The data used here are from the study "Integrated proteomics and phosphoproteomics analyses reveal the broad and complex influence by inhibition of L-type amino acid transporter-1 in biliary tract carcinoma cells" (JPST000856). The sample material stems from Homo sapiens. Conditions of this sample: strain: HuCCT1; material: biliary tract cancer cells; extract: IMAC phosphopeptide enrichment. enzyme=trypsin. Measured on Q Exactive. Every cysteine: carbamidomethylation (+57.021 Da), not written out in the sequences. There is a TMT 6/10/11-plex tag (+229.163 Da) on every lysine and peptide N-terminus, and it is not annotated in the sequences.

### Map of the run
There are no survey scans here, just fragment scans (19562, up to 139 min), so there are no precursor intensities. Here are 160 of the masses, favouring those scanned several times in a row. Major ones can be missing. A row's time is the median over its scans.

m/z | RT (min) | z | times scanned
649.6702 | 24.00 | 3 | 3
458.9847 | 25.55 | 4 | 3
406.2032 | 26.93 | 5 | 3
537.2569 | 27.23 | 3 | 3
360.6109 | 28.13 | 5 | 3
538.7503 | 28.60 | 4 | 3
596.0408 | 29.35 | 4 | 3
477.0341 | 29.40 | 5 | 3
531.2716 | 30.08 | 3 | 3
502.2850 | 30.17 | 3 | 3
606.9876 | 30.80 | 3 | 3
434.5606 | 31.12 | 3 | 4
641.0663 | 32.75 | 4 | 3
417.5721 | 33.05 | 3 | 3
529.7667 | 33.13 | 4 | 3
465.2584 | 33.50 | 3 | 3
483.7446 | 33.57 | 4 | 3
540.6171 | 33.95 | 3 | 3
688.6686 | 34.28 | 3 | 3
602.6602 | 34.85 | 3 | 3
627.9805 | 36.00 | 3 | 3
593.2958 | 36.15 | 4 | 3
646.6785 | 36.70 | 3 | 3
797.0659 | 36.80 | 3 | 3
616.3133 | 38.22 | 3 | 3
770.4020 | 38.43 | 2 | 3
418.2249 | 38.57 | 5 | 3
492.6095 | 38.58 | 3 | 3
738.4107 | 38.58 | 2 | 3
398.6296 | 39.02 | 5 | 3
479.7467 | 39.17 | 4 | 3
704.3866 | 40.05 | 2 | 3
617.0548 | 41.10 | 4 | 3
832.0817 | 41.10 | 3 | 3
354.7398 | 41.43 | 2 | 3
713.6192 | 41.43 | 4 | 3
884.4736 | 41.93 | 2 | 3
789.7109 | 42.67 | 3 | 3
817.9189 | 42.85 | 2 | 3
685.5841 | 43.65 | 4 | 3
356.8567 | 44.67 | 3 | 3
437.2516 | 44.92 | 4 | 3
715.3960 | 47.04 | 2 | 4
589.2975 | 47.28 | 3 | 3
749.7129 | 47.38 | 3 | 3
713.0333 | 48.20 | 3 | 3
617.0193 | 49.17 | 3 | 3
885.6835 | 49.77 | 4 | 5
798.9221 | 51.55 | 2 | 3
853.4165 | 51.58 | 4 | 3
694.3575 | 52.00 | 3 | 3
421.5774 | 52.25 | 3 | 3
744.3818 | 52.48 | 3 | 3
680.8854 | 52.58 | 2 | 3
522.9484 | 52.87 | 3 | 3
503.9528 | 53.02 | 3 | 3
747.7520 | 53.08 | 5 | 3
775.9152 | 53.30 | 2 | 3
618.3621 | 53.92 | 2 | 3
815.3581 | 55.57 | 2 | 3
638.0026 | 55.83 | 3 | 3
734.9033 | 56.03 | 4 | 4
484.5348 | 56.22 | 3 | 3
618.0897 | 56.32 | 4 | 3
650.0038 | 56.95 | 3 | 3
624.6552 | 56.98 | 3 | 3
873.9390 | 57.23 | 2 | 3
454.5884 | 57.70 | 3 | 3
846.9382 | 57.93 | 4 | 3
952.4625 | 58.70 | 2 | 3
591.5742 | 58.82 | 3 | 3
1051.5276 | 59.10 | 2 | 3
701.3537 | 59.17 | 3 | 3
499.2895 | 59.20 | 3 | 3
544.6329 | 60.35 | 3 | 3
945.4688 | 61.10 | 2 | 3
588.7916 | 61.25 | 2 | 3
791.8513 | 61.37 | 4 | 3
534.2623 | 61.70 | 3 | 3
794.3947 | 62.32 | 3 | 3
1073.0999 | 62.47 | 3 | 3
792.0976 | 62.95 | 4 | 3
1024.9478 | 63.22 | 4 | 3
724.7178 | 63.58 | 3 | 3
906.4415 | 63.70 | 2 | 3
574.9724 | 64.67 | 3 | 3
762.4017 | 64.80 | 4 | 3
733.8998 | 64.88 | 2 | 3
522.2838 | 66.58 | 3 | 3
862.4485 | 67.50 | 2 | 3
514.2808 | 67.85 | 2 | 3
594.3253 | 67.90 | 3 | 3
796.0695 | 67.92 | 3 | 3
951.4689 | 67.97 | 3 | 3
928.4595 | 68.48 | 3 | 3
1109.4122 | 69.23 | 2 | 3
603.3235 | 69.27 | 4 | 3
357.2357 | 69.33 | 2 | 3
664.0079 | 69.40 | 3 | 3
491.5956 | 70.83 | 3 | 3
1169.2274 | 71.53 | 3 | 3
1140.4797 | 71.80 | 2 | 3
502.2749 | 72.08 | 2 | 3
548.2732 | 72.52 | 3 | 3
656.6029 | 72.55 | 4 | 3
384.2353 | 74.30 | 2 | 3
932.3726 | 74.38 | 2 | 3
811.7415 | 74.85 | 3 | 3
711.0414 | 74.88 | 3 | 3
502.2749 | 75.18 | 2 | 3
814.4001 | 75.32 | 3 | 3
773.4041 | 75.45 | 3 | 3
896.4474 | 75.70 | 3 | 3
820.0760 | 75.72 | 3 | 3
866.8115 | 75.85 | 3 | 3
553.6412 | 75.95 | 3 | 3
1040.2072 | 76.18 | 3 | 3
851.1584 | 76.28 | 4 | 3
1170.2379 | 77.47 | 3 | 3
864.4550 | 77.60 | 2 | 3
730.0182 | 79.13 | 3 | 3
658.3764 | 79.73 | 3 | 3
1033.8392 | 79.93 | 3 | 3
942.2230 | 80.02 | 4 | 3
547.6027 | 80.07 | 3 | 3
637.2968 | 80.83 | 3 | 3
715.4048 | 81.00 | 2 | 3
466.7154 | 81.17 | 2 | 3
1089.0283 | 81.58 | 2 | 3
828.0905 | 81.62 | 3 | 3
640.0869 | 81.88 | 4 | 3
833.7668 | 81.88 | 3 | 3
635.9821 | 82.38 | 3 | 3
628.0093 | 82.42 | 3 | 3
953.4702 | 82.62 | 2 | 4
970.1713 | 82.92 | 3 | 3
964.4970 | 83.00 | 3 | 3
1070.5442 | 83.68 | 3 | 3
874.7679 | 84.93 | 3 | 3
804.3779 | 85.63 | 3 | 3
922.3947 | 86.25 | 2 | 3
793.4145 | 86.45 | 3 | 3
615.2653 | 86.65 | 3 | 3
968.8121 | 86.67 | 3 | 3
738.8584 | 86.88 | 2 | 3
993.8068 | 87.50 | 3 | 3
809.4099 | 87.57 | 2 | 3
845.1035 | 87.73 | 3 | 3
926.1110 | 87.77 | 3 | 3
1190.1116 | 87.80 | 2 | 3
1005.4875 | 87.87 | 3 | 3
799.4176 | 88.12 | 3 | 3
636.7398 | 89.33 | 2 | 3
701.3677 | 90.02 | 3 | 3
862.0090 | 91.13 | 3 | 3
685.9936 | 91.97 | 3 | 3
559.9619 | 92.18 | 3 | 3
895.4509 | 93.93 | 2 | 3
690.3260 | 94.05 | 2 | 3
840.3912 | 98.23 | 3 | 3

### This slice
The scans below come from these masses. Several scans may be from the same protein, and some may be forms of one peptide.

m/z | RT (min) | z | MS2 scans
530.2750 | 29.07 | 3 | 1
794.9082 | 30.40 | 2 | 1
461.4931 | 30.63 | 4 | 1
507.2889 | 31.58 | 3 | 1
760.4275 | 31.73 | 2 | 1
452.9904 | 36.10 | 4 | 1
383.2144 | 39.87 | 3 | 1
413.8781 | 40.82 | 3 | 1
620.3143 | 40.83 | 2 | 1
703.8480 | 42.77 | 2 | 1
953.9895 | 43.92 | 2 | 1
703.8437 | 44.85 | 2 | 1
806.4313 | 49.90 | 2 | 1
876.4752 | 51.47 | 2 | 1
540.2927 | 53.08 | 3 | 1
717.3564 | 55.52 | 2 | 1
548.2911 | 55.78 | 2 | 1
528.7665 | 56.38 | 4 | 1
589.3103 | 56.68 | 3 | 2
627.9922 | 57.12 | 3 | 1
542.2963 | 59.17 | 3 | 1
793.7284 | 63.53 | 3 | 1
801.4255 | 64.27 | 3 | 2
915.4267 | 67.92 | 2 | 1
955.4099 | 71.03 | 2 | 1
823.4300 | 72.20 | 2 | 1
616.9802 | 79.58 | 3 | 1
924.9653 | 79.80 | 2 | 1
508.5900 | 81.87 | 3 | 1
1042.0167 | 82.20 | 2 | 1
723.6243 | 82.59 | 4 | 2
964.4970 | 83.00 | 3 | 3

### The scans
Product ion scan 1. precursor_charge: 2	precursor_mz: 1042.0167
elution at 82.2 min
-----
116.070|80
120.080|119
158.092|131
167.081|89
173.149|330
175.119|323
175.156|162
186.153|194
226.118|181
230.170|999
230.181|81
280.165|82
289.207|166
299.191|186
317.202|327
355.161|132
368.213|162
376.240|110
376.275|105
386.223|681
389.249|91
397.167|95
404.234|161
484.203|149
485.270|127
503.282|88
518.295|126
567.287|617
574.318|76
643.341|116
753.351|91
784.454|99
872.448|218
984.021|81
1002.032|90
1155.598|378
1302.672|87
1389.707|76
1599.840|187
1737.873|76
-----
Fragment annotation: 120.08 immonium F, 158.09 y1-NH3+, 175.12 y1+, 230.17 cleaved tag, 289.21 a1+, 317.20 b1+, 355.16 int(PQE), 386.22 b2-H3PO4+, 389.25 y3+, 484.20 b2+, 518.30 y4+, 872.45 y7+, 1155.60 y10+, 1302.67 y11+, 1389.71 y12+, 1599.84 y14+
Best hit: SS(ph)PLSFPSVPQEETLR - more likely than not, 70%; S(ph)SPLSFPSVPQEETLR - less likely, 25%
Protein: Zinc finger protein 777 (ZNF777, Q9ULD5)

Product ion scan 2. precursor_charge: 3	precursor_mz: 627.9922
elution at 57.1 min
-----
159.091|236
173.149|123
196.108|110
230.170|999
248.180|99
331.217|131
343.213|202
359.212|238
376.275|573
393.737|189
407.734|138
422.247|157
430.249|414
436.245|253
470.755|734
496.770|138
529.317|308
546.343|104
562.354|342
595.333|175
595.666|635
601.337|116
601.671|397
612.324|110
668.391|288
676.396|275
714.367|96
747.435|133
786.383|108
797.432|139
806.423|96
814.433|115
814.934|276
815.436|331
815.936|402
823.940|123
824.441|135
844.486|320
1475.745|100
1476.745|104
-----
Fragment annotation: 159.09 immonium W, 230.17 cleaved tag, 331.22 a1+, 343.21 b4++, 359.21 b1+, 376.28 y1+, 407.73 b5++, 430.25 b2+, 436.25 b6++, 470.76 b7-H3PO4++, 529.32 b3+, 562.35 y2+, 595.33 p-H3PO4+++, 668.39 b4-NH3+, 676.40 y3+, 747.44 y4+, 797.43 b5-NH3+, 844.49 y5+
Best hit: EAVREGS(ph)PANWK - almost certain, 99%
Protein: Actin-like protein 6A (ACTL6A, O96019)

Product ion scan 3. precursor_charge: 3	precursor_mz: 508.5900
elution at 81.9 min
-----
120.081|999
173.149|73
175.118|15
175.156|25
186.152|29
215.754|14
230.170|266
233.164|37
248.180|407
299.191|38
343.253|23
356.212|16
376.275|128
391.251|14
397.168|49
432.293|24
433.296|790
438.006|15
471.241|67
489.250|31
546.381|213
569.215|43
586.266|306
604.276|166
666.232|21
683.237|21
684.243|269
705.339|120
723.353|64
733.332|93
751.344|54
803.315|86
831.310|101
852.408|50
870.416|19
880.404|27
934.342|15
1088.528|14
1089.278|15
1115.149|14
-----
Fragment annotation: 120.08 immonium F, 230.17 cleaved tag, 356.21 b2-H3PO4+, 376.28 y1+, 397.17 b1+, 433.30 y2+, 471.24 b3-H3PO4+, 546.38 y3+, 569.22 b3+, 586.27 b4-H3PO4+, 666.23 b4-H2O+, 684.24 b4+, 733.33 b5-H3PO4+, 803.32 a5+, 831.31 b5+, 880.40 b6-H3PO4+
Best hit: S(ph)GDDFFIGK - almost certain, 99%
Protein: Serum response factor-binding protein 1 (SRFBP1, Q8NEF9)

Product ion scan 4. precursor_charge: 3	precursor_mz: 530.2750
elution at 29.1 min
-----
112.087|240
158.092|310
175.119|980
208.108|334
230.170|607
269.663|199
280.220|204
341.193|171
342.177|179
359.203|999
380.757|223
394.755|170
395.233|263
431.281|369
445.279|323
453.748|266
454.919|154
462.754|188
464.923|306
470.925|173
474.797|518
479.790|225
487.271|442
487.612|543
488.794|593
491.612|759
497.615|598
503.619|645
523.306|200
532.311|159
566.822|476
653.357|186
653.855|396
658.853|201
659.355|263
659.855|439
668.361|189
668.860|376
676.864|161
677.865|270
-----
Fragment annotation: 112.09 immonium R-NH3, 158.09 y1-NH3+, 175.12 y1+, 230.17 cleaved tag, 341.19 y3-H2O+, 342.18 y3-NH3+, 359.20 y3+, 394.76 b4++, 445.28 b5++, 479.79 b6-H2O++, 488.79 b6++, 497.62 p-H3PO4+++, 523.31 b7-H2O++, 532.31 b7++, 566.82 b8-H3PO4++
Best hit: KGGSTSSS(ph)PSR - more likely than not, 70%; KGGSTS(ph)SSPSR - less likely, 15%; KGGSTSS(ph)SPSR - less likely, 15%
Protein: Delta(14)-sterol reductase LBR (LBR, Q14739)

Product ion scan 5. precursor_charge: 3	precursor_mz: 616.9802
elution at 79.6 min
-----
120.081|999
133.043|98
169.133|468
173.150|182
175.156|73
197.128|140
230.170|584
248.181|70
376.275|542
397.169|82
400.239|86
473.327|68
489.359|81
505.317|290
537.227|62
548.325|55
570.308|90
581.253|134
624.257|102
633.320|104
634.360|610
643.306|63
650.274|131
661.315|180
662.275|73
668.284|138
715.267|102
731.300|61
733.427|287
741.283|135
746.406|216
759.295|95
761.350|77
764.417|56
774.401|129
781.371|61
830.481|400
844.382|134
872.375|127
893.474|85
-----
Fragment annotation: 120.08 immonium F, 133.04 immonium C(cam), 169.13 int(PV-CO), 197.13 int(PV), 230.17 cleaved tag, 376.28 y1+, 397.17 b1+, 400.24 b2-H3PO4+, 505.32 y2+, 581.25 b3-H2O+, 634.36 y3+, 661.32 b4-H3PO4+, 731.30 a4+, 733.43 y4+, 741.28 b4-H2O+, 759.30 b4+, 774.40 b5-H3PO4+, 830.48 y5+, 844.38 a5+, 872.38 b5+
Best hit: S(ph)TTCLFPVEEK - highly likely, 85%; ST(ph)TCLFPVEEK - less likely, 15%
Protein: Glutamine--fructose-6-phosphate aminotransferase [isomerizing] 1 (GFPT1, Q06210)

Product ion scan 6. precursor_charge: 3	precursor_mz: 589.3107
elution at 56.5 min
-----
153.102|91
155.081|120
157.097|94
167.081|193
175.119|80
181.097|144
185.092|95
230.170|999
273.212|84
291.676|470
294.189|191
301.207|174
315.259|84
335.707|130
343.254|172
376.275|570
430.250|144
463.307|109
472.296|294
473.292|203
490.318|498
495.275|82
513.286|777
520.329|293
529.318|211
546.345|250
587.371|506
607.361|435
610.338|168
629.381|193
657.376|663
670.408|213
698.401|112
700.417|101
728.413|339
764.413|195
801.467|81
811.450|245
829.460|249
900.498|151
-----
Fragment annotation: no assignments
Best hit: not identified

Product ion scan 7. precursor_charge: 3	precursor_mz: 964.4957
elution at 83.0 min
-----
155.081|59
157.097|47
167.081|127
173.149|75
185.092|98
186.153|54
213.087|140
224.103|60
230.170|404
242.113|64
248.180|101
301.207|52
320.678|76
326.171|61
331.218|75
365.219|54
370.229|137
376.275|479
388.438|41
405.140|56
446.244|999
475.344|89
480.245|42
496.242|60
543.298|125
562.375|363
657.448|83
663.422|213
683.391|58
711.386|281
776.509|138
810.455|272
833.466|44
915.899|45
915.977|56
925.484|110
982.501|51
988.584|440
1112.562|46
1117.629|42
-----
Fragment annotation: 155.08 int(GP), 157.10 int(PS-CO), 167.08 int(PS-H2O), 185.09 int(PS), 213.09 int(DP), 224.10 int(GPS-H2O), 230.17 cleaved tag, 242.11 int(GPS), 326.17 int(PDL), 331.22 b1+, 365.22 int(PPAV), 376.28 y1+, 446.24 b2+, 475.34 y2+, 480.25 int(PPAVN(deam)), 543.30 b3+, 562.38 y3+, 663.42 y4+, 683.39 a5+, 711.39 b5+, 776.51 y5+, 810.46 b6+, 925.48 b7+, 982.50 b8+, 988.58 y7+, 1117.63 y8+
Best hit: TDPPAVN(deam)GAS(ph)LGPSISEPDLTSVK - highly likely, 90%
Protein: Tyrosine-protein phosphatase non-receptor type 14 (PTPN14, Q15678)

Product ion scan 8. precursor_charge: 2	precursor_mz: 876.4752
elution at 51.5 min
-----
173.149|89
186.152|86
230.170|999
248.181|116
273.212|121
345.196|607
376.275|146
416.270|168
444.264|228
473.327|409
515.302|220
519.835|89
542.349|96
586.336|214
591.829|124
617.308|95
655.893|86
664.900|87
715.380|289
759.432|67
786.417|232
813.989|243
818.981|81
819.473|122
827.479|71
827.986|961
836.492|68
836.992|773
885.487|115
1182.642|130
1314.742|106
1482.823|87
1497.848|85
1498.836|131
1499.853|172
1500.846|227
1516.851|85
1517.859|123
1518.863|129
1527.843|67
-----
Fragment annotation: 230.17 cleaved tag, 345.20 b1+, 376.28 y1+, 416.27 a2+, 444.26 b2+, 473.33 y2+, 515.30 b3+, 542.35 y3-H3PO4+, 586.34 b4+, 715.38 b5+, 786.42 b6+, 827.48 p-H3PO4++, 885.49 b7+
Best hit: DVAAEAVARS(ph)PK - almost certain, 99%
Protein: Protein O-mannosyl-transferase 2 (POMT2, Q9UKY4)

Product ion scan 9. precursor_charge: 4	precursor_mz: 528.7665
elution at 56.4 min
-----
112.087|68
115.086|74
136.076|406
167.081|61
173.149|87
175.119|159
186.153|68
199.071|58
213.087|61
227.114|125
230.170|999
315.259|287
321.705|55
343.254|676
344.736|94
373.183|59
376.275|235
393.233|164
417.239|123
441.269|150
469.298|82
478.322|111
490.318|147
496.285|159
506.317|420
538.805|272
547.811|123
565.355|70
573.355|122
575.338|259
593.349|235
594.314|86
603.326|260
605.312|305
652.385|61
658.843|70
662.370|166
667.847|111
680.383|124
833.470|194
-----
Fragment annotation: 112.09 immonium R-NH3, 136.08 immonium Y, 230.17 cleaved tag, 315.26 a1+, 343.25 b1+, 373.18 int(ESR), 376.28 y1+, 417.24 y5-H3PO4++, 478.32 a2+, 490.32 y2+, 506.32 b2+, 538.81 y7-H3PO4++, 565.36 a3+, 573.36 y3-H3PO4+, 575.34 b3-H2O+, 593.35 b3+, 603.33 y8-H3PO4++, 652.39 a4+, 662.37 b4-H2O+, 667.85 y9-H3PO4++, 680.38 b4+, 833.47 y5-H3PO4+
Best hit: LYSSEESRPYT(ph)NK - almost certain, 98%
Protein: Cyclin-dependent kinase 13 (CDK13, Q14004)

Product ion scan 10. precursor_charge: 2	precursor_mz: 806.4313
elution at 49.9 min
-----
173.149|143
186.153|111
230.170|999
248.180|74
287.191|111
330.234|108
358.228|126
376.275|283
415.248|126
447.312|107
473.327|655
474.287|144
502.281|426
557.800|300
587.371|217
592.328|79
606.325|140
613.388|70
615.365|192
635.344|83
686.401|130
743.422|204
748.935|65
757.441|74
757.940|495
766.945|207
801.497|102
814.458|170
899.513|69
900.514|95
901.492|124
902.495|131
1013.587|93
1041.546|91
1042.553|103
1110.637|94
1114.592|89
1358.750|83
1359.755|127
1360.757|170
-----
Fragment annotation: 230.17 cleaved tag, 287.19 b1+, 330.23 a2+, 358.23 b2+, 376.28 y1+, 415.25 b3+, 473.33 y2+, 474.29 a4+, 502.28 b4+, 587.37 a5+, 613.39 y4-H3PO4+, 615.37 b5+, 686.40 b6+, 743.42 b7+, 757.44 p-H3PO4++, 814.46 b8+, 899.51 y8-H3PO4+, 901.49 b9+, 902.50 b9+ isotope, 1041.55 b11-H3PO4+, 1042.55 b11-H3PO4+ isotope
Best hit: GAGSIAGASAS(ph)PK - almost certain, 99%
Protein: Desmoplakin (DSP, P15924)

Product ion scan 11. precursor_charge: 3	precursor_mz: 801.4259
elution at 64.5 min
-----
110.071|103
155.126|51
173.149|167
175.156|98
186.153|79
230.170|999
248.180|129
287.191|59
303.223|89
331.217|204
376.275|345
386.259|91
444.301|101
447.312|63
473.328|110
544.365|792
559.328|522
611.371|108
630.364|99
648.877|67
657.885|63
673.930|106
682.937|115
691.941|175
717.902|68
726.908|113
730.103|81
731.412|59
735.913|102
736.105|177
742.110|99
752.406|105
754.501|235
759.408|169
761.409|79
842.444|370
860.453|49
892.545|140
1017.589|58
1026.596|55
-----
Fragment annotation: 230.17 cleaved tag, 303.22 a1+, 331.22 b1+, 376.28 y1+, 444.30 b2+, 447.31 y2+, 544.37 y3+, 611.37 b4-H2O+, 682.94 y9-H3PO4++, 754.50 y5+
Best hit: TLNAET(ph)PKSS(ph)PLPAK isolated at M+1 - more likely than not, 75%; TLNAET(ph)PKS(ph)SPLPAK isolated at M+1 - less likely, 10%
Protein: 7SK snRNA methylphosphate capping enzyme (MEPCE, Q7L2J0)

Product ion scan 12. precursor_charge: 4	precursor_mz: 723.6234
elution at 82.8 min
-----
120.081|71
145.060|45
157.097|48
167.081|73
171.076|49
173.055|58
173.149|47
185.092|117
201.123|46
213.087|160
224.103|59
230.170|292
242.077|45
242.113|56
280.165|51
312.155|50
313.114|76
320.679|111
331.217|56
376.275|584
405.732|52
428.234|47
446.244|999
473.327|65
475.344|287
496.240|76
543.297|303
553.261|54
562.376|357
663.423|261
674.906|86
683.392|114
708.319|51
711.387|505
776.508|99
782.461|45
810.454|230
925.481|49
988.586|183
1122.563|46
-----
The same neutral mass as scan 7, in a different charge state and at about the same time. Shared peaks include scan 7's b6+, b7+, y1+, y2+, y3+, y4+, y5+ and y7+.
Fragment annotation: 145.06 int(N(deam)G-CO), 157.10 int(PS-CO), 167.08 int(PS-H2O), 173.06 int(N(deam)G), 185.09 int(PS), 201.12 int(SI), 213.09 int(DP), 224.10 int(GPS-H2O), 230.17 cleaved tag, 242.11 int(GPS), 331.22 b1+, 376.28 y1+, 428.23 b2-H2O+, 446.24 b2+, 475.34 y2+, 543.30 b3+, 562.38 y3+, 663.42 y4+, 683.39 a5+, 711.39 b5+, 776.51 y5+, 782.46 a6+, 810.45 b6+, 925.48 b7+, 988.59 y7+, 1122.56 b10-H3PO4+
Best hit: TDPPAVN(deam)GAS(ph)LGPSISEPDLTSVK - highly likely, 90%
Protein: Tyrosine-protein phosphatase non-receptor type 14 (PTPN14, Q15678)

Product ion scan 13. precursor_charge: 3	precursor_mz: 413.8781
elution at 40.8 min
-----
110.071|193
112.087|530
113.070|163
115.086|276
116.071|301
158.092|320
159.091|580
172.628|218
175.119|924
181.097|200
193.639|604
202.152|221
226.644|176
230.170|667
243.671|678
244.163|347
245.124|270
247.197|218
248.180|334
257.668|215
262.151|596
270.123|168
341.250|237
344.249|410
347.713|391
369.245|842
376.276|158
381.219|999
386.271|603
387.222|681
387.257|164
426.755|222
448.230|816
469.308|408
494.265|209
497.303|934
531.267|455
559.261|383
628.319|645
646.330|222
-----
Fragment annotation: 112.09 immonium R-NH3, 158.09 y1-NH3+, 159.09 immonium W, 175.12 y1+, 193.64 b1++, 230.17 cleaved tag, 245.12 y2-NH3+, 257.67 b2++, 262.15 y2+, 347.71 b4-H3PO4++, 381.22 p-H3PO4+++, 386.27 b1+, 448.23 y3+, 497.30 b2-NH3+, 531.27 y4-H3PO4+, 628.32 y5-H3PO4+
Best hit: RQPT(ph)WSR - almost certain, 99%
Protein: Tyrosine-protein phosphatase non-receptor type 14 (PTPN14, Q15678)

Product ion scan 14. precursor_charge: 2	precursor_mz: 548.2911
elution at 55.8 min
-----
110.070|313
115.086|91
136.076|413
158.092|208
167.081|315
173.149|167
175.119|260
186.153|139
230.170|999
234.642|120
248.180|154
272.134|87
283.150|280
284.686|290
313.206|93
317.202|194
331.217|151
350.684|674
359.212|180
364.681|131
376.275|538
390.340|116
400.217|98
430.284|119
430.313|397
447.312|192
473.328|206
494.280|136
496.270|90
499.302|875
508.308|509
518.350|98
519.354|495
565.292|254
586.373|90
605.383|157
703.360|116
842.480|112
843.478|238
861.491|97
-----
Fragment annotation: 158.09 y1-NH3+, 175.12 y1+, 230.17 cleaved tag, 272.13 y3-NH3+, 317.20 b1+, 430.28 b2+, 499.30 y5+
Best hit: SLS(ph)PLGGR - almost certain, 98%
Protein: Cyclin-dependent kinase 13 (CDK13, Q14004)

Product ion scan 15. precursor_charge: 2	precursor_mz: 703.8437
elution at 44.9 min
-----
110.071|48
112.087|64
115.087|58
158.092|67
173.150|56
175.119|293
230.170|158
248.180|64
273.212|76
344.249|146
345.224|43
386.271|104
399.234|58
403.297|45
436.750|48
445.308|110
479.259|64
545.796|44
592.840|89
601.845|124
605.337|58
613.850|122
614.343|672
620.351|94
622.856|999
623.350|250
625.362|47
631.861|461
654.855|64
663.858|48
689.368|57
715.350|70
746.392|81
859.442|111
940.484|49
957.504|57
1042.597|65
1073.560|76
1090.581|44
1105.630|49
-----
Fragment annotation: 112.09 immonium R-NH3, 158.09 y1-NH3+, 175.12 y1+, 230.17 cleaved tag, 345.22 y3+, 386.27 b1+, 445.31 a2+, 620.35 y5+, 654.86 p-H3PO4++, 689.37 b4-H3PO4+
Best hit: RSM(ox)S(ph)FQGIR - more likely than not, 70%; RS(ph)M(ox)SFQGIR - less likely, 25%
Protein: Desmoplakin (DSP, P15924)

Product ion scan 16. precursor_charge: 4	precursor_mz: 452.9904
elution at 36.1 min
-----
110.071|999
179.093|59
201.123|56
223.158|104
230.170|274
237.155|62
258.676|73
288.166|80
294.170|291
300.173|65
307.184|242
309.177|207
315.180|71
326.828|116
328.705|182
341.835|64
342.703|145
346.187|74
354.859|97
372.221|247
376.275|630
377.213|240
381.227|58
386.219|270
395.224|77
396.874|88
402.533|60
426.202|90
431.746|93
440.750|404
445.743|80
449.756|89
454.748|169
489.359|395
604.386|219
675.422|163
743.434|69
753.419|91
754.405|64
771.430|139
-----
Fragment annotation: 110.07 immonium H, 230.17 cleaved tag, 237.16 b2++, 307.18 b4-H3PO4++, 342.70 b5-H3PO4++, 376.28 y1+, 386.22 b6-H3PO4++, 426.20 b6-H2O++, 454.75 b7-H3PO4++, 489.36 y2+, 604.39 y3+, 675.42 y4+, 771.43 b6-H3PO4+
Best hit: RSAS(ph)ASHQADIK - highly likely, 90%; RS(ph)ASASHQADIK - less likely, 5%
Protein: Delta(14)-sterol reductase LBR (LBR, Q14739)

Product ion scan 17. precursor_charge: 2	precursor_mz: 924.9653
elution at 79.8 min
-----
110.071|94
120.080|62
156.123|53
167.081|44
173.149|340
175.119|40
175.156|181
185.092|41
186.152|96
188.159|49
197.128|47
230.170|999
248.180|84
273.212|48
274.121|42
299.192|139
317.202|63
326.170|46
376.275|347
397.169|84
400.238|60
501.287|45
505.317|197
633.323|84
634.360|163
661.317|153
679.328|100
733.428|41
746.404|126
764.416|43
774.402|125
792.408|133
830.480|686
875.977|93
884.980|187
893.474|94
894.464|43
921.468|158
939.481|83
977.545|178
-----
The same neutral mass as scan 5, in a different charge state and at about the same time. Recurring here: scan 5's b1+, y1+, y2+, y3+, y4+ and y5+.
Fragment annotation: 120.08 immonium F, 197.13 int(PV), 230.17 cleaved tag, 274.12 int(CL), 326.17 int(PVE), 376.28 y1+, 397.17 b1+, 400.24 b2-H3PO4+, 501.29 b3-H3PO4+, 505.32 y2+, 634.36 y3+, 661.32 b4-H3PO4+, 733.43 y4+, 774.40 b5-H3PO4+, 830.48 y5+, 875.98 p-H3PO4++, 921.47 b6-H3PO4+, 977.55 y6+
Best hit: S(ph)TTCLFPVEEK - more likely than not, 70%; ST(ph)TCLFPVEEK - less likely, 20%; STT(ph)CLFPVEEK - less likely, 10%
Protein: Glutamine--fructose-6-phosphate aminotransferase [isomerizing] 1 (GFPT1, Q06210)

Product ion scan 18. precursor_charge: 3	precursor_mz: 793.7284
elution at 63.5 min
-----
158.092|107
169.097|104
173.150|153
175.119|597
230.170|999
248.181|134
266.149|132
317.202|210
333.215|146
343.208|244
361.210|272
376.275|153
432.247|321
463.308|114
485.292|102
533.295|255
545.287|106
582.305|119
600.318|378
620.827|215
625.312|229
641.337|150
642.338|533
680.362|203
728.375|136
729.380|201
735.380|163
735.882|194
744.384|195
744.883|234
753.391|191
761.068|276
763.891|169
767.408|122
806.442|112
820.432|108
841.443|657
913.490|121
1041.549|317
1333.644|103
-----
Fragment annotation: 158.09 y1-NH3+, 169.10 int(PA), 175.12 y1+, 230.17 cleaved tag, 266.15 int(PPA), 317.20 b1+, 485.29 b3-H3PO4+, 545.29 y5+, 600.32 b4-H3PO4+, 620.83 b10-H3PO4++, 625.31 y6-NH3+, 642.34 y6+, 728.38 b6-H3PO4+, 761.07 p-H3PO4+++, 763.89 b13-H3PO4++, 820.43 b14-H3PO4++, 841.44 y16++, 913.49 y9+, 1041.55 y10+
Best hit: SVS(ph)N(deam)GALRQDQASLPPAMAR - highly likely, 90%
Protein: Tyrosine-protein phosphatase non-receptor type 14 (PTPN14, Q15678)

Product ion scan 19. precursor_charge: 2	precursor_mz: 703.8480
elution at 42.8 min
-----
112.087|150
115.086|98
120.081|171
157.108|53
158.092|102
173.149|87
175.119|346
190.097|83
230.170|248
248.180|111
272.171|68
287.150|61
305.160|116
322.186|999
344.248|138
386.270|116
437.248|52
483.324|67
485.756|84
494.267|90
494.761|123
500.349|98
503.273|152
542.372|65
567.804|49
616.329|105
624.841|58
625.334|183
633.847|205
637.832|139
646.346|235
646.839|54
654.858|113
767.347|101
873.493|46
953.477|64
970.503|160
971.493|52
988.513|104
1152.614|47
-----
Fragment annotation: 112.09 immonium R-NH3, 120.08 immonium F, 157.11 y1-H2O+, 158.09 y1-NH3+, 175.12 y1+, 230.17 cleaved tag, 305.16 y2-NH3+, 322.19 y2+, 386.27 b1+, 494.27 b6-H3PO4++, 542.37 b2+, 567.80 b7-H3PO4++, 654.86 p-H3PO4++, 767.35 y6-H3PO4+
Best hit: RRS(ph)FNDFR - almost certain, 98%
Protein: Phosphatidylinositol 4-kinase alpha (PI4KA, P42356)

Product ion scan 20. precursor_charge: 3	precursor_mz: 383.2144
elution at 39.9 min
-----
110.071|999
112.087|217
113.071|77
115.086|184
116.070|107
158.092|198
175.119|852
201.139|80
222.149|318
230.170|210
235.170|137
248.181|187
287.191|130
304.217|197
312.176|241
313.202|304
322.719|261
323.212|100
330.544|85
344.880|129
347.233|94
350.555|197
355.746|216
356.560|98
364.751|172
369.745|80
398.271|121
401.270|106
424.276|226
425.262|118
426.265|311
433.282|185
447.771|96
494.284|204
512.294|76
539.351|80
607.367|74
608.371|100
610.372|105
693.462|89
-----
Fragment annotation: 110.07 immonium H, 112.09 immonium R-NH3, 158.09 y1-NH3+, 175.12 y1+, 222.15 b2++, 230.17 cleaved tag, 287.19 b1+, 312.18 y2+, 313.20 b4-H3PO4++, 350.56 p-H3PO4+++, 369.75 b5-H3PO4++, 425.26 y3+, 426.27 b2-NH3+, 494.28 y4-H3PO4+, 539.35 b3-NH3+, 607.37 y5-H3PO4+
Best hit: GRLS(ph)IHR - more likely than not, 65%; GRLS(ph)LHR - less likely, 35%
Protein: Glutamine--fructose-6-phosphate aminotransferase [isomerizing] 1 (GFPT1, Q06210) (or a close relative)

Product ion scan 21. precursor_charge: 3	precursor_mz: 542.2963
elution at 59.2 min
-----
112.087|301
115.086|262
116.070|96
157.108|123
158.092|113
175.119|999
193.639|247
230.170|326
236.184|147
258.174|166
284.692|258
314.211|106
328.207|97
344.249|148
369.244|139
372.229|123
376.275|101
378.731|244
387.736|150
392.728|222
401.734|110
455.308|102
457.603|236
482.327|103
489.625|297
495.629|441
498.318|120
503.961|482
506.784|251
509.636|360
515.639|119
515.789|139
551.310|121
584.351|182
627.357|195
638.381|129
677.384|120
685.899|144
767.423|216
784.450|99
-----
Fragment annotation: 112.09 immonium R-NH3, 157.11 y1-H2O+, 158.09 y1-NH3+, 175.12 y1+, 193.64 b1++, 230.17 cleaved tag, 258.17 y4++, 284.69 b3-H3PO4++, 328.21 b4-H3PO4++, 372.23 y6++, 392.73 b5-H3PO4++, 482.33 b2-NH3+, 498.32 y4-NH3+, 506.78 b7-H3PO4++, 509.64 p-H3PO4+++, 627.36 y5-NH3+, 784.45 b5-H3PO4+
Best hit: RLS(ph)SEVEALRR - more likely than not, 80%; RLSS(ph)EVEALRR - less likely, 20%
Protein: Desmoplakin (DSP, P15924)

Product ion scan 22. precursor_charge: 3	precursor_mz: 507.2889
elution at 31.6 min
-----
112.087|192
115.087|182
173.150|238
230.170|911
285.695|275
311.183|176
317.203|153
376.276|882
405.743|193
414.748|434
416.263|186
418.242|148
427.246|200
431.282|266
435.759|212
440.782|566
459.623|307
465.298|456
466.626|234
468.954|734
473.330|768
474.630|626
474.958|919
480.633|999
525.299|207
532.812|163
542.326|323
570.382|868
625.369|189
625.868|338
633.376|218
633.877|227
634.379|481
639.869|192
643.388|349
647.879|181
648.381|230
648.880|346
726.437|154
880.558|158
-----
Fragment annotation: 112.09 immonium R-NH3, 230.17 cleaved tag, 285.70 y3++, 311.18 int(PGR), 317.20 b1+, 376.28 y1+, 440.78 y6++, 473.33 y2+, 474.63 p-H3PO4+++, 542.33 b3-H3PO4+, 570.38 y3+, 880.56 y6+
Best hit: SRS(ph)PGRPPK - almost certain, 98%
Protein: Delta(14)-sterol reductase LBR (LBR, Q14739)

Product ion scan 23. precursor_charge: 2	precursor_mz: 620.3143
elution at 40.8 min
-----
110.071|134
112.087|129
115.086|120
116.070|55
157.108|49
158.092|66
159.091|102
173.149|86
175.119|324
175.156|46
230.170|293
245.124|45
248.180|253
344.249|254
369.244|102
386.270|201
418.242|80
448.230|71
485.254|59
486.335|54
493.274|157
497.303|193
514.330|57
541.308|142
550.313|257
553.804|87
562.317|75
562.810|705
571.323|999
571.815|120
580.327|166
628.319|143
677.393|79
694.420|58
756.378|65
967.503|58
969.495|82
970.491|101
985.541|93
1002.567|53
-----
Same neutral mass as scan 13, in a different charge state and at about the same time. Shared peaks include scan 13's b1+, y1+ and y3+.
Fragment annotation: 112.09 immonium R-NH3, 157.11 y1-H2O+, 158.09 y1-NH3+, 159.09 immonium W, 175.12 y1+, 230.17 cleaved tag, 245.12 y2-NH3+, 386.27 b1+, 448.23 y3+, 486.34 a2+, 497.30 b2-NH3+, 514.33 b2+, 571.32 p-H3PO4++, 628.32 y5-H3PO4+, 694.42 b4-H3PO4+, 756.38 y6-H3PO4+
Best hit: RQPT(ph)WSR - almost certain, 98%
Protein: Tyrosine-protein phosphatase non-receptor type 14 (PTPN14, Q15678)

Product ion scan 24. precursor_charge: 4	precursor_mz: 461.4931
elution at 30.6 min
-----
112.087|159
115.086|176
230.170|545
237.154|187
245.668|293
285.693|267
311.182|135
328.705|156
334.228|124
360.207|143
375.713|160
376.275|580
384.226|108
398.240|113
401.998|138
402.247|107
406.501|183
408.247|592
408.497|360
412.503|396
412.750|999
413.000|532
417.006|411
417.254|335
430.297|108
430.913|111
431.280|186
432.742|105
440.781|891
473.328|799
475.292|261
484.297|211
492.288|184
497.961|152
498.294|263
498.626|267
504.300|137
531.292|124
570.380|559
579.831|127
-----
Relative to scan 22, this peptide measures about 323.10 Da heavier. Recurring here: that scan's y1+, y2+, y3+, y3++ and y6++.
Fragment annotation: 112.09 immonium R-NH3, 230.17 cleaved tag, 237.15 b2++, 285.69 y3++, 311.18 int(PGR), 376.28 y1+, 440.78 y6++, 473.33 y2+, 475.29 y7-H3PO4++, 570.38 y3+
Best hit: SRS(ph)RS(ph)PGRPPK - about even, 55%; S(ph)RSRS(ph)PGRPPK - about even, 40%; S(ph)RS(ph)RSPGRPPK - less likely, 5%
Protein: Delta(14)-sterol reductase LBR (LBR, Q14739)

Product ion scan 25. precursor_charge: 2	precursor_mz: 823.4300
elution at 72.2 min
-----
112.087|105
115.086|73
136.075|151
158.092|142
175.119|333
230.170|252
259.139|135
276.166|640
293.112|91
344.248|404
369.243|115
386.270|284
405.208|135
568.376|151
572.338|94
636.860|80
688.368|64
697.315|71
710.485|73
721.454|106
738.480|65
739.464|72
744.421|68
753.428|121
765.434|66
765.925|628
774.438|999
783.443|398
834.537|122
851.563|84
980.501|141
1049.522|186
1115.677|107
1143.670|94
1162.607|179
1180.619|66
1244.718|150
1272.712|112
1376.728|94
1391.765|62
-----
Fragment annotation: 112.09 immonium R-NH3, 136.08 immonium Y, 158.09 y1-NH3+, 175.12 y1+, 230.17 cleaved tag, 259.14 y2-NH3+, 276.17 y2+, 293.11 int(YE), 386.27 b1+, 405.21 y3+, 568.38 b3-H3PO4+, 572.34 b8-H3PO4++, 636.86 b9-H3PO4++, 697.32 y5+, 738.48 b5-H3PO4+, 774.44 p-H3PO4++, 851.56 b6-H3PO4+, 980.50 y8+, 1049.52 y9-H3PO4+, 1143.67 b8-H3PO4+, 1162.61 y10-H3PO4+, 1272.71 b9-H3PO4+
Best hit: RIS(ph)GLIYEETR - almost certain, 99%
Protein: Histone H4 (H4C1, P62805)

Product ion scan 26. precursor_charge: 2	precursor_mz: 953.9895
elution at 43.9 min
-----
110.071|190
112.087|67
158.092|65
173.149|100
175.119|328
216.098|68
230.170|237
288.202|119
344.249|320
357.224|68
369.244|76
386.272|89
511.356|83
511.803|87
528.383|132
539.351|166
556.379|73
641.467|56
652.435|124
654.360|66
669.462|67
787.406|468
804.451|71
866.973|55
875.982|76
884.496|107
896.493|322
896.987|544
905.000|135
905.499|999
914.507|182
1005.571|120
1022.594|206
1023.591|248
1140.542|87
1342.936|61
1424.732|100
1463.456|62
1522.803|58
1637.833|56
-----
Fragment annotation: 110.07 immonium H, 112.09 immonium R-NH3, 158.09 y1-NH3+, 175.12 y1+, 230.17 cleaved tag, 288.20 y2+, 357.22 y3-H3PO4+, 386.27 b1+, 511.80 b7++, 528.38 a3+, 539.35 b3-NH3+, 556.38 b3+, 641.47 a4+, 652.44 b4-NH3+, 669.46 b4+, 787.41 y7-H3PO4+, 905.00 p-H3PO4++, 1005.57 b7-NH3+, 1022.59 b7+, 1023.59 b7+ isotope, 1140.54 y10-H3PO4+
Best hit: RGILHTDSQSQS(ph)LR - more likely than not, 75%; RGILHTDSQS(ph)QSLR - less likely, 15%; RGILHTDS(ph)QSQSLR - less likely, 10%
Protein: Tyrosine-protein phosphatase non-receptor type 14 (PTPN14, Q15678)

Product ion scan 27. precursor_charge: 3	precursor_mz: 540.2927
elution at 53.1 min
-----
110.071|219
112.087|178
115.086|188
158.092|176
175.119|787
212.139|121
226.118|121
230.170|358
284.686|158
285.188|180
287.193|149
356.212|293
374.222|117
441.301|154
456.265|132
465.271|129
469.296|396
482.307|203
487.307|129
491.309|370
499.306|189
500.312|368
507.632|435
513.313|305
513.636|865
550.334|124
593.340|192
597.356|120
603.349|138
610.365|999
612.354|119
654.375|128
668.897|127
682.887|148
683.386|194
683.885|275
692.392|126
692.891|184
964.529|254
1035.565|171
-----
Fragment annotation: 112.09 immonium R-NH3, 158.09 y1-NH3+, 175.12 y1+, 226.12 int(PQ), 230.17 cleaved tag, 287.19 b1+, 356.21 b2-H3PO4+, 456.27 b8-H3PO4++, 469.30 b3-H3PO4+, 507.63 p-H3PO4+++, 513.31 y4+, 593.34 y5-NH3+, 597.36 b5-H3PO4+, 610.37 y5+, 654.38 b6-H3PO4+, 964.53 y9-NH3+, 1035.57 y10-NH3+
Best hit: GS(ph)LAGGTRPPQLR - almost certain, 98%
Protein: G-protein coupled receptor 39 (GPR39, O43194)

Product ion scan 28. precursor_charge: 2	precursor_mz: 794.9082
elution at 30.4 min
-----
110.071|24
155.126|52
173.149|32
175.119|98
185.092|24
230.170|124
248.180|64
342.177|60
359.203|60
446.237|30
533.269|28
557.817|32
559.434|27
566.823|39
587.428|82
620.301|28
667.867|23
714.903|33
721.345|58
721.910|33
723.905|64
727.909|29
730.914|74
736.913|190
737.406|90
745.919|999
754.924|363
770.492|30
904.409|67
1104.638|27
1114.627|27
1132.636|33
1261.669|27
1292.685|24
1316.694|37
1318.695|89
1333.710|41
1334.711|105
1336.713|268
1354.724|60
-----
Fragment annotation: 175.12 y1+, 185.09 int(SP), 230.17 cleaved tag, 342.18 y3-NH3+, 359.20 y3+, 446.24 y4+, 533.27 y5+, 559.43 a1+, 566.82 b8-H3PO4++, 587.43 b1+, 620.30 y6+, 721.35 y7+, 745.92 p-H3PO4++, 770.49 b4-H3PO4+, 904.41 y10-H3PO4+, 1132.64 b8-H3PO4+
Best hit: KGGS(ph)TSSSPSR - almost certain, 98%
Protein: Delta(14)-sterol reductase LBR (LBR, Q14739)

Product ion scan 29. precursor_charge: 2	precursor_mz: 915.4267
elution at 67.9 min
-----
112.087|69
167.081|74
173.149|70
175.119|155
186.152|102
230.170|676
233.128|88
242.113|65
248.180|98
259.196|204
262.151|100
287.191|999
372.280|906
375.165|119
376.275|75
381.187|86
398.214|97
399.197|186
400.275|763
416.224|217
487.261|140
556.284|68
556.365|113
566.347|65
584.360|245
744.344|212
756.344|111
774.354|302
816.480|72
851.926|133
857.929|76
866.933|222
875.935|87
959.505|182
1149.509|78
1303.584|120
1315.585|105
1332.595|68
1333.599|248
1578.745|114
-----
Fragment annotation: 112.09 immonium R-NH3, 175.12 y1+, 230.17 cleaved tag, 242.11 int(PGS), 259.20 a1+, 262.15 y2+, 287.19 b1+, 372.28 a2+, 375.17 int(PYN), 398.21 y4-H2O+, 399.20 y4-NH3+, 400.28 b2+, 416.22 y4+, 487.26 y5+, 556.28 y6-H3PO4+, 556.37 a4+, 566.35 b4-H2O+, 584.36 b4+, 774.35 y8-H3PO4+, 1332.60 y13-H3PO4+
Best hit: GLPSPYNMSS(ph)APGSR - highly likely, 95%
Protein: Desmoplakin (DSP, P15924)

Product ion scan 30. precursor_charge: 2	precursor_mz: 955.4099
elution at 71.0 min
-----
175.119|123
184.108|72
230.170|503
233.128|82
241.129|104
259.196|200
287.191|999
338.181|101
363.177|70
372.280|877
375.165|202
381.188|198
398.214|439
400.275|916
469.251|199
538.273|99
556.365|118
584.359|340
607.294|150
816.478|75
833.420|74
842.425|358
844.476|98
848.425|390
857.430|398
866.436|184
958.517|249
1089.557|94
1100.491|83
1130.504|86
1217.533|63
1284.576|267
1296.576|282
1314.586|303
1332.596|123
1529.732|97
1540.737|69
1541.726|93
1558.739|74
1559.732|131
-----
Compared with scan 29, the neutral mass is about 79.97 Da heavier. The peaks in common include that scan's b1+, b2+, b4+ and y1+.
Fragment annotation: 175.12 y1+, 230.17 cleaved tag, 259.20 a1+, 287.19 b1+, 372.28 a2+, 375.17 int(PYN), 398.21 y4-H3PO4+, 400.28 b2+, 469.25 y5-H3PO4+, 556.37 a4+, 584.36 b4+, 816.48 a6+, 844.48 b6+, 958.52 b7+, 1089.56 b8+
Best hit: GLPSPYNMSS(ph)APGS(ph)R - more likely than not, 70%; GLPSPYNMS(ph)SAPGS(ph)R - less likely, 30%
Protein: Desmoplakin (DSP, P15924)

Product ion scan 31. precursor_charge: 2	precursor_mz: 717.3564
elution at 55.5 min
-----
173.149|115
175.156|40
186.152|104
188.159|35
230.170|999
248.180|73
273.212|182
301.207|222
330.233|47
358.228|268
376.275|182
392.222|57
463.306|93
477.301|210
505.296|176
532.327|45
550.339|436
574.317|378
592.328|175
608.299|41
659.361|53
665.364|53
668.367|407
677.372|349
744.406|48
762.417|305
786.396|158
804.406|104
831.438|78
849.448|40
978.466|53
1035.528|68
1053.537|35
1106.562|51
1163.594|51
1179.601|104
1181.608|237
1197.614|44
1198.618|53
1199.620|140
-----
Fragment annotation: 230.17 cleaved tag, 273.21 a1+, 301.21 b1+, 330.23 a2+, 358.23 b2+, 376.28 y1+, 463.31 y2+, 477.30 a3+, 505.30 b3+, 532.33 y3-H2O+, 550.34 y3+, 574.32 b4-H3PO4+, 665.36 y4+, 668.37 p-H3PO4++, 744.41 y5-H2O+, 762.42 y5+, 786.40 b6-H3PO4+, 831.44 y6-H3PO4+, 1035.53 y8-H3PO4+
Best hit: AGFS(ph)PDSSK - almost certain, 99%
Protein: Mediator of RNA polymerase II transcription subunit 26 (MED26, O95402)

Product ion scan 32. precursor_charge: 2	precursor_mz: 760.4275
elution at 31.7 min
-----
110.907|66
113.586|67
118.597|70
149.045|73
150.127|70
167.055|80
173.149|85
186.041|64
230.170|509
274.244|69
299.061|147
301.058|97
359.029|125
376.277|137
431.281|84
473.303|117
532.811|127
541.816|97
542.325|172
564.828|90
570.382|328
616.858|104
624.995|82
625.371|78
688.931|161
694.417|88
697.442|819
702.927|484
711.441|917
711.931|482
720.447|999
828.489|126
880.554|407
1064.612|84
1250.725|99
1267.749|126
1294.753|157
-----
The same neutral mass as scan 22, at another charge and at about the same time. Recurring here: that scan's y1+, y3+ and y6+.
Fragment annotation: 230.17 cleaved tag, 376.28 y1+, 473.30 b2+, 542.33 b3-H3PO4+, 570.38 y3+, 711.44 p-H3PO4++, 880.55 y6+
Best hit: SRS(ph)PGRPPK - almost certain, 98%
Protein: Delta(14)-sterol reductase LBR (LBR, Q14739)

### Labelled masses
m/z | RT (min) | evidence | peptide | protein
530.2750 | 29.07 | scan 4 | KGGSTSSS(ph)PSR (site uncertain) | LBR
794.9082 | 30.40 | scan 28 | KGGS(ph)TSSSPSR | LBR
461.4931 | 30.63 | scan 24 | SRS(ph)RS(ph)PGRPPK (site uncertain) | LBR
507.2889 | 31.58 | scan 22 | SRS(ph)PGRPPK | LBR
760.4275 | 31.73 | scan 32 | SRS(ph)PGRPPK | LBR
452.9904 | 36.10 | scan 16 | RSAS(ph)ASHQADIK (site uncertain) | LBR
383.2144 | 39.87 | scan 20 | GRLS(ph)IHR (I or L uncertain) | GFPT1 (or a close relative)
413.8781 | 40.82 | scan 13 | RQPT(ph)WSR | PTPN14
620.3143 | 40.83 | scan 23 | RQPT(ph)WSR | PTPN14
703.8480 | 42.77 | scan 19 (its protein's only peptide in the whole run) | RRS(ph)FNDFR | PI4KA (rests on one peptide)
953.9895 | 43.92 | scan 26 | RGILHTDSQSQS(ph)LR (site uncertain) | PTPN14
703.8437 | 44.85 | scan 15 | RSM(ox)S(ph)FQGIR (site uncertain) | DSP
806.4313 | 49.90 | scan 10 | GAGSIAGASAS(ph)PK | DSP
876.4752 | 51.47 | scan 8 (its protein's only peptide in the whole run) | DVAAEAVARS(ph)PK | POMT2 (rests on one peptide)
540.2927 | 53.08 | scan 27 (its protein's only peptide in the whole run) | GS(ph)LAGGTRPPQLR | GPR39 (rests on one peptide)
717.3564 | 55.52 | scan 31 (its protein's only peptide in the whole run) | AGFS(ph)PDSSK | MED26 (rests on one peptide)
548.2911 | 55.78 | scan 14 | SLS(ph)PLGGR | CDK13
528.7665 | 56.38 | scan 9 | LYSSEESRPYT(ph)NK | CDK13
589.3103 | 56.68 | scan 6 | unassigned | -
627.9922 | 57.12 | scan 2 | EAVREGS(ph)PANWK | ACTL6A
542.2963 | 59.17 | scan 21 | RLS(ph)SEVEALRR (site uncertain) | DSP
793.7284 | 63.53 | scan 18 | SVS(ph)N(deam)GALRQDQASLPPAMAR | PTPN14
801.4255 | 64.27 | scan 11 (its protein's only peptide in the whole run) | TLNAET(ph)PKSS(ph)PLPAK isolated at M+1 (site uncertain) | MEPCE (rests on one peptide)
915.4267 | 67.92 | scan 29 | GLPSPYNMSS(ph)APGSR | DSP
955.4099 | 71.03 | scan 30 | GLPSPYNMSS(ph)APGS(ph)R (site uncertain) | DSP
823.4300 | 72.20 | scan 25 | RIS(ph)GLIYEETR | H4C1
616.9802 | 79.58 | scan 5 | S(ph)TTCLFPVEEK (site uncertain) | GFPT1
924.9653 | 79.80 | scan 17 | S(ph)TTCLFPVEEK (site uncertain) | GFPT1
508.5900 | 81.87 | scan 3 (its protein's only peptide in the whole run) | S(ph)GDDFFIGK | SRFBP1 (rests on one peptide)
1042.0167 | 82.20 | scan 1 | SS(ph)PLSFPSVPQEETLR (site uncertain) | ZNF777
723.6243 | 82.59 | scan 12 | TDPPAVN(deam)GAS(ph)LGPSISEPDLTSVK | PTPN14
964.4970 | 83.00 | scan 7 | TDPPAVN(deam)GAS(ph)LGPSISEPDLTSVK | PTPN14

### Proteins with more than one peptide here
- Scans 4, 16, 22, 24, 28 and 32: 4 peptides of Delta(14)-sterol reductase LBR (LBR, Q14739). These scans cover residues 64-74, 82-92 and 96-107 of its 615 residues.
- Scans 5, 17 and 20: 2 peptides of Glutamine--fructose-6-phosphate aminotransferase [isomerizing] 1 (GFPT1, Q06210). These scans cover residues 261-271 and 305-311 of its 699 residues. 1 of the peptides could also come from a close relative.
- Scans 7, 12, 13, 18, 23 and 26: 4 peptides of Tyrosine-protein phosphatase non-receptor type 14 (PTPN14, Q15678). These scans cover residues 320-326, 454-467, 758-777 and 794-817 of its 1187 residues.
- Scans 9 and 14: 2 peptides of Cyclin-dependent kinase 13 (CDK13, Q14004). These scans cover residues 315-322 and 861-873 of its 1512 residues.
- Scans 10, 15, 21, 29 and 30: 4 peptides of Desmoplakin (DSP, P15924). These scans cover residues 1656-1666, 2014-2026, 2206-2214 and 2812-2826 of its 2871 residues.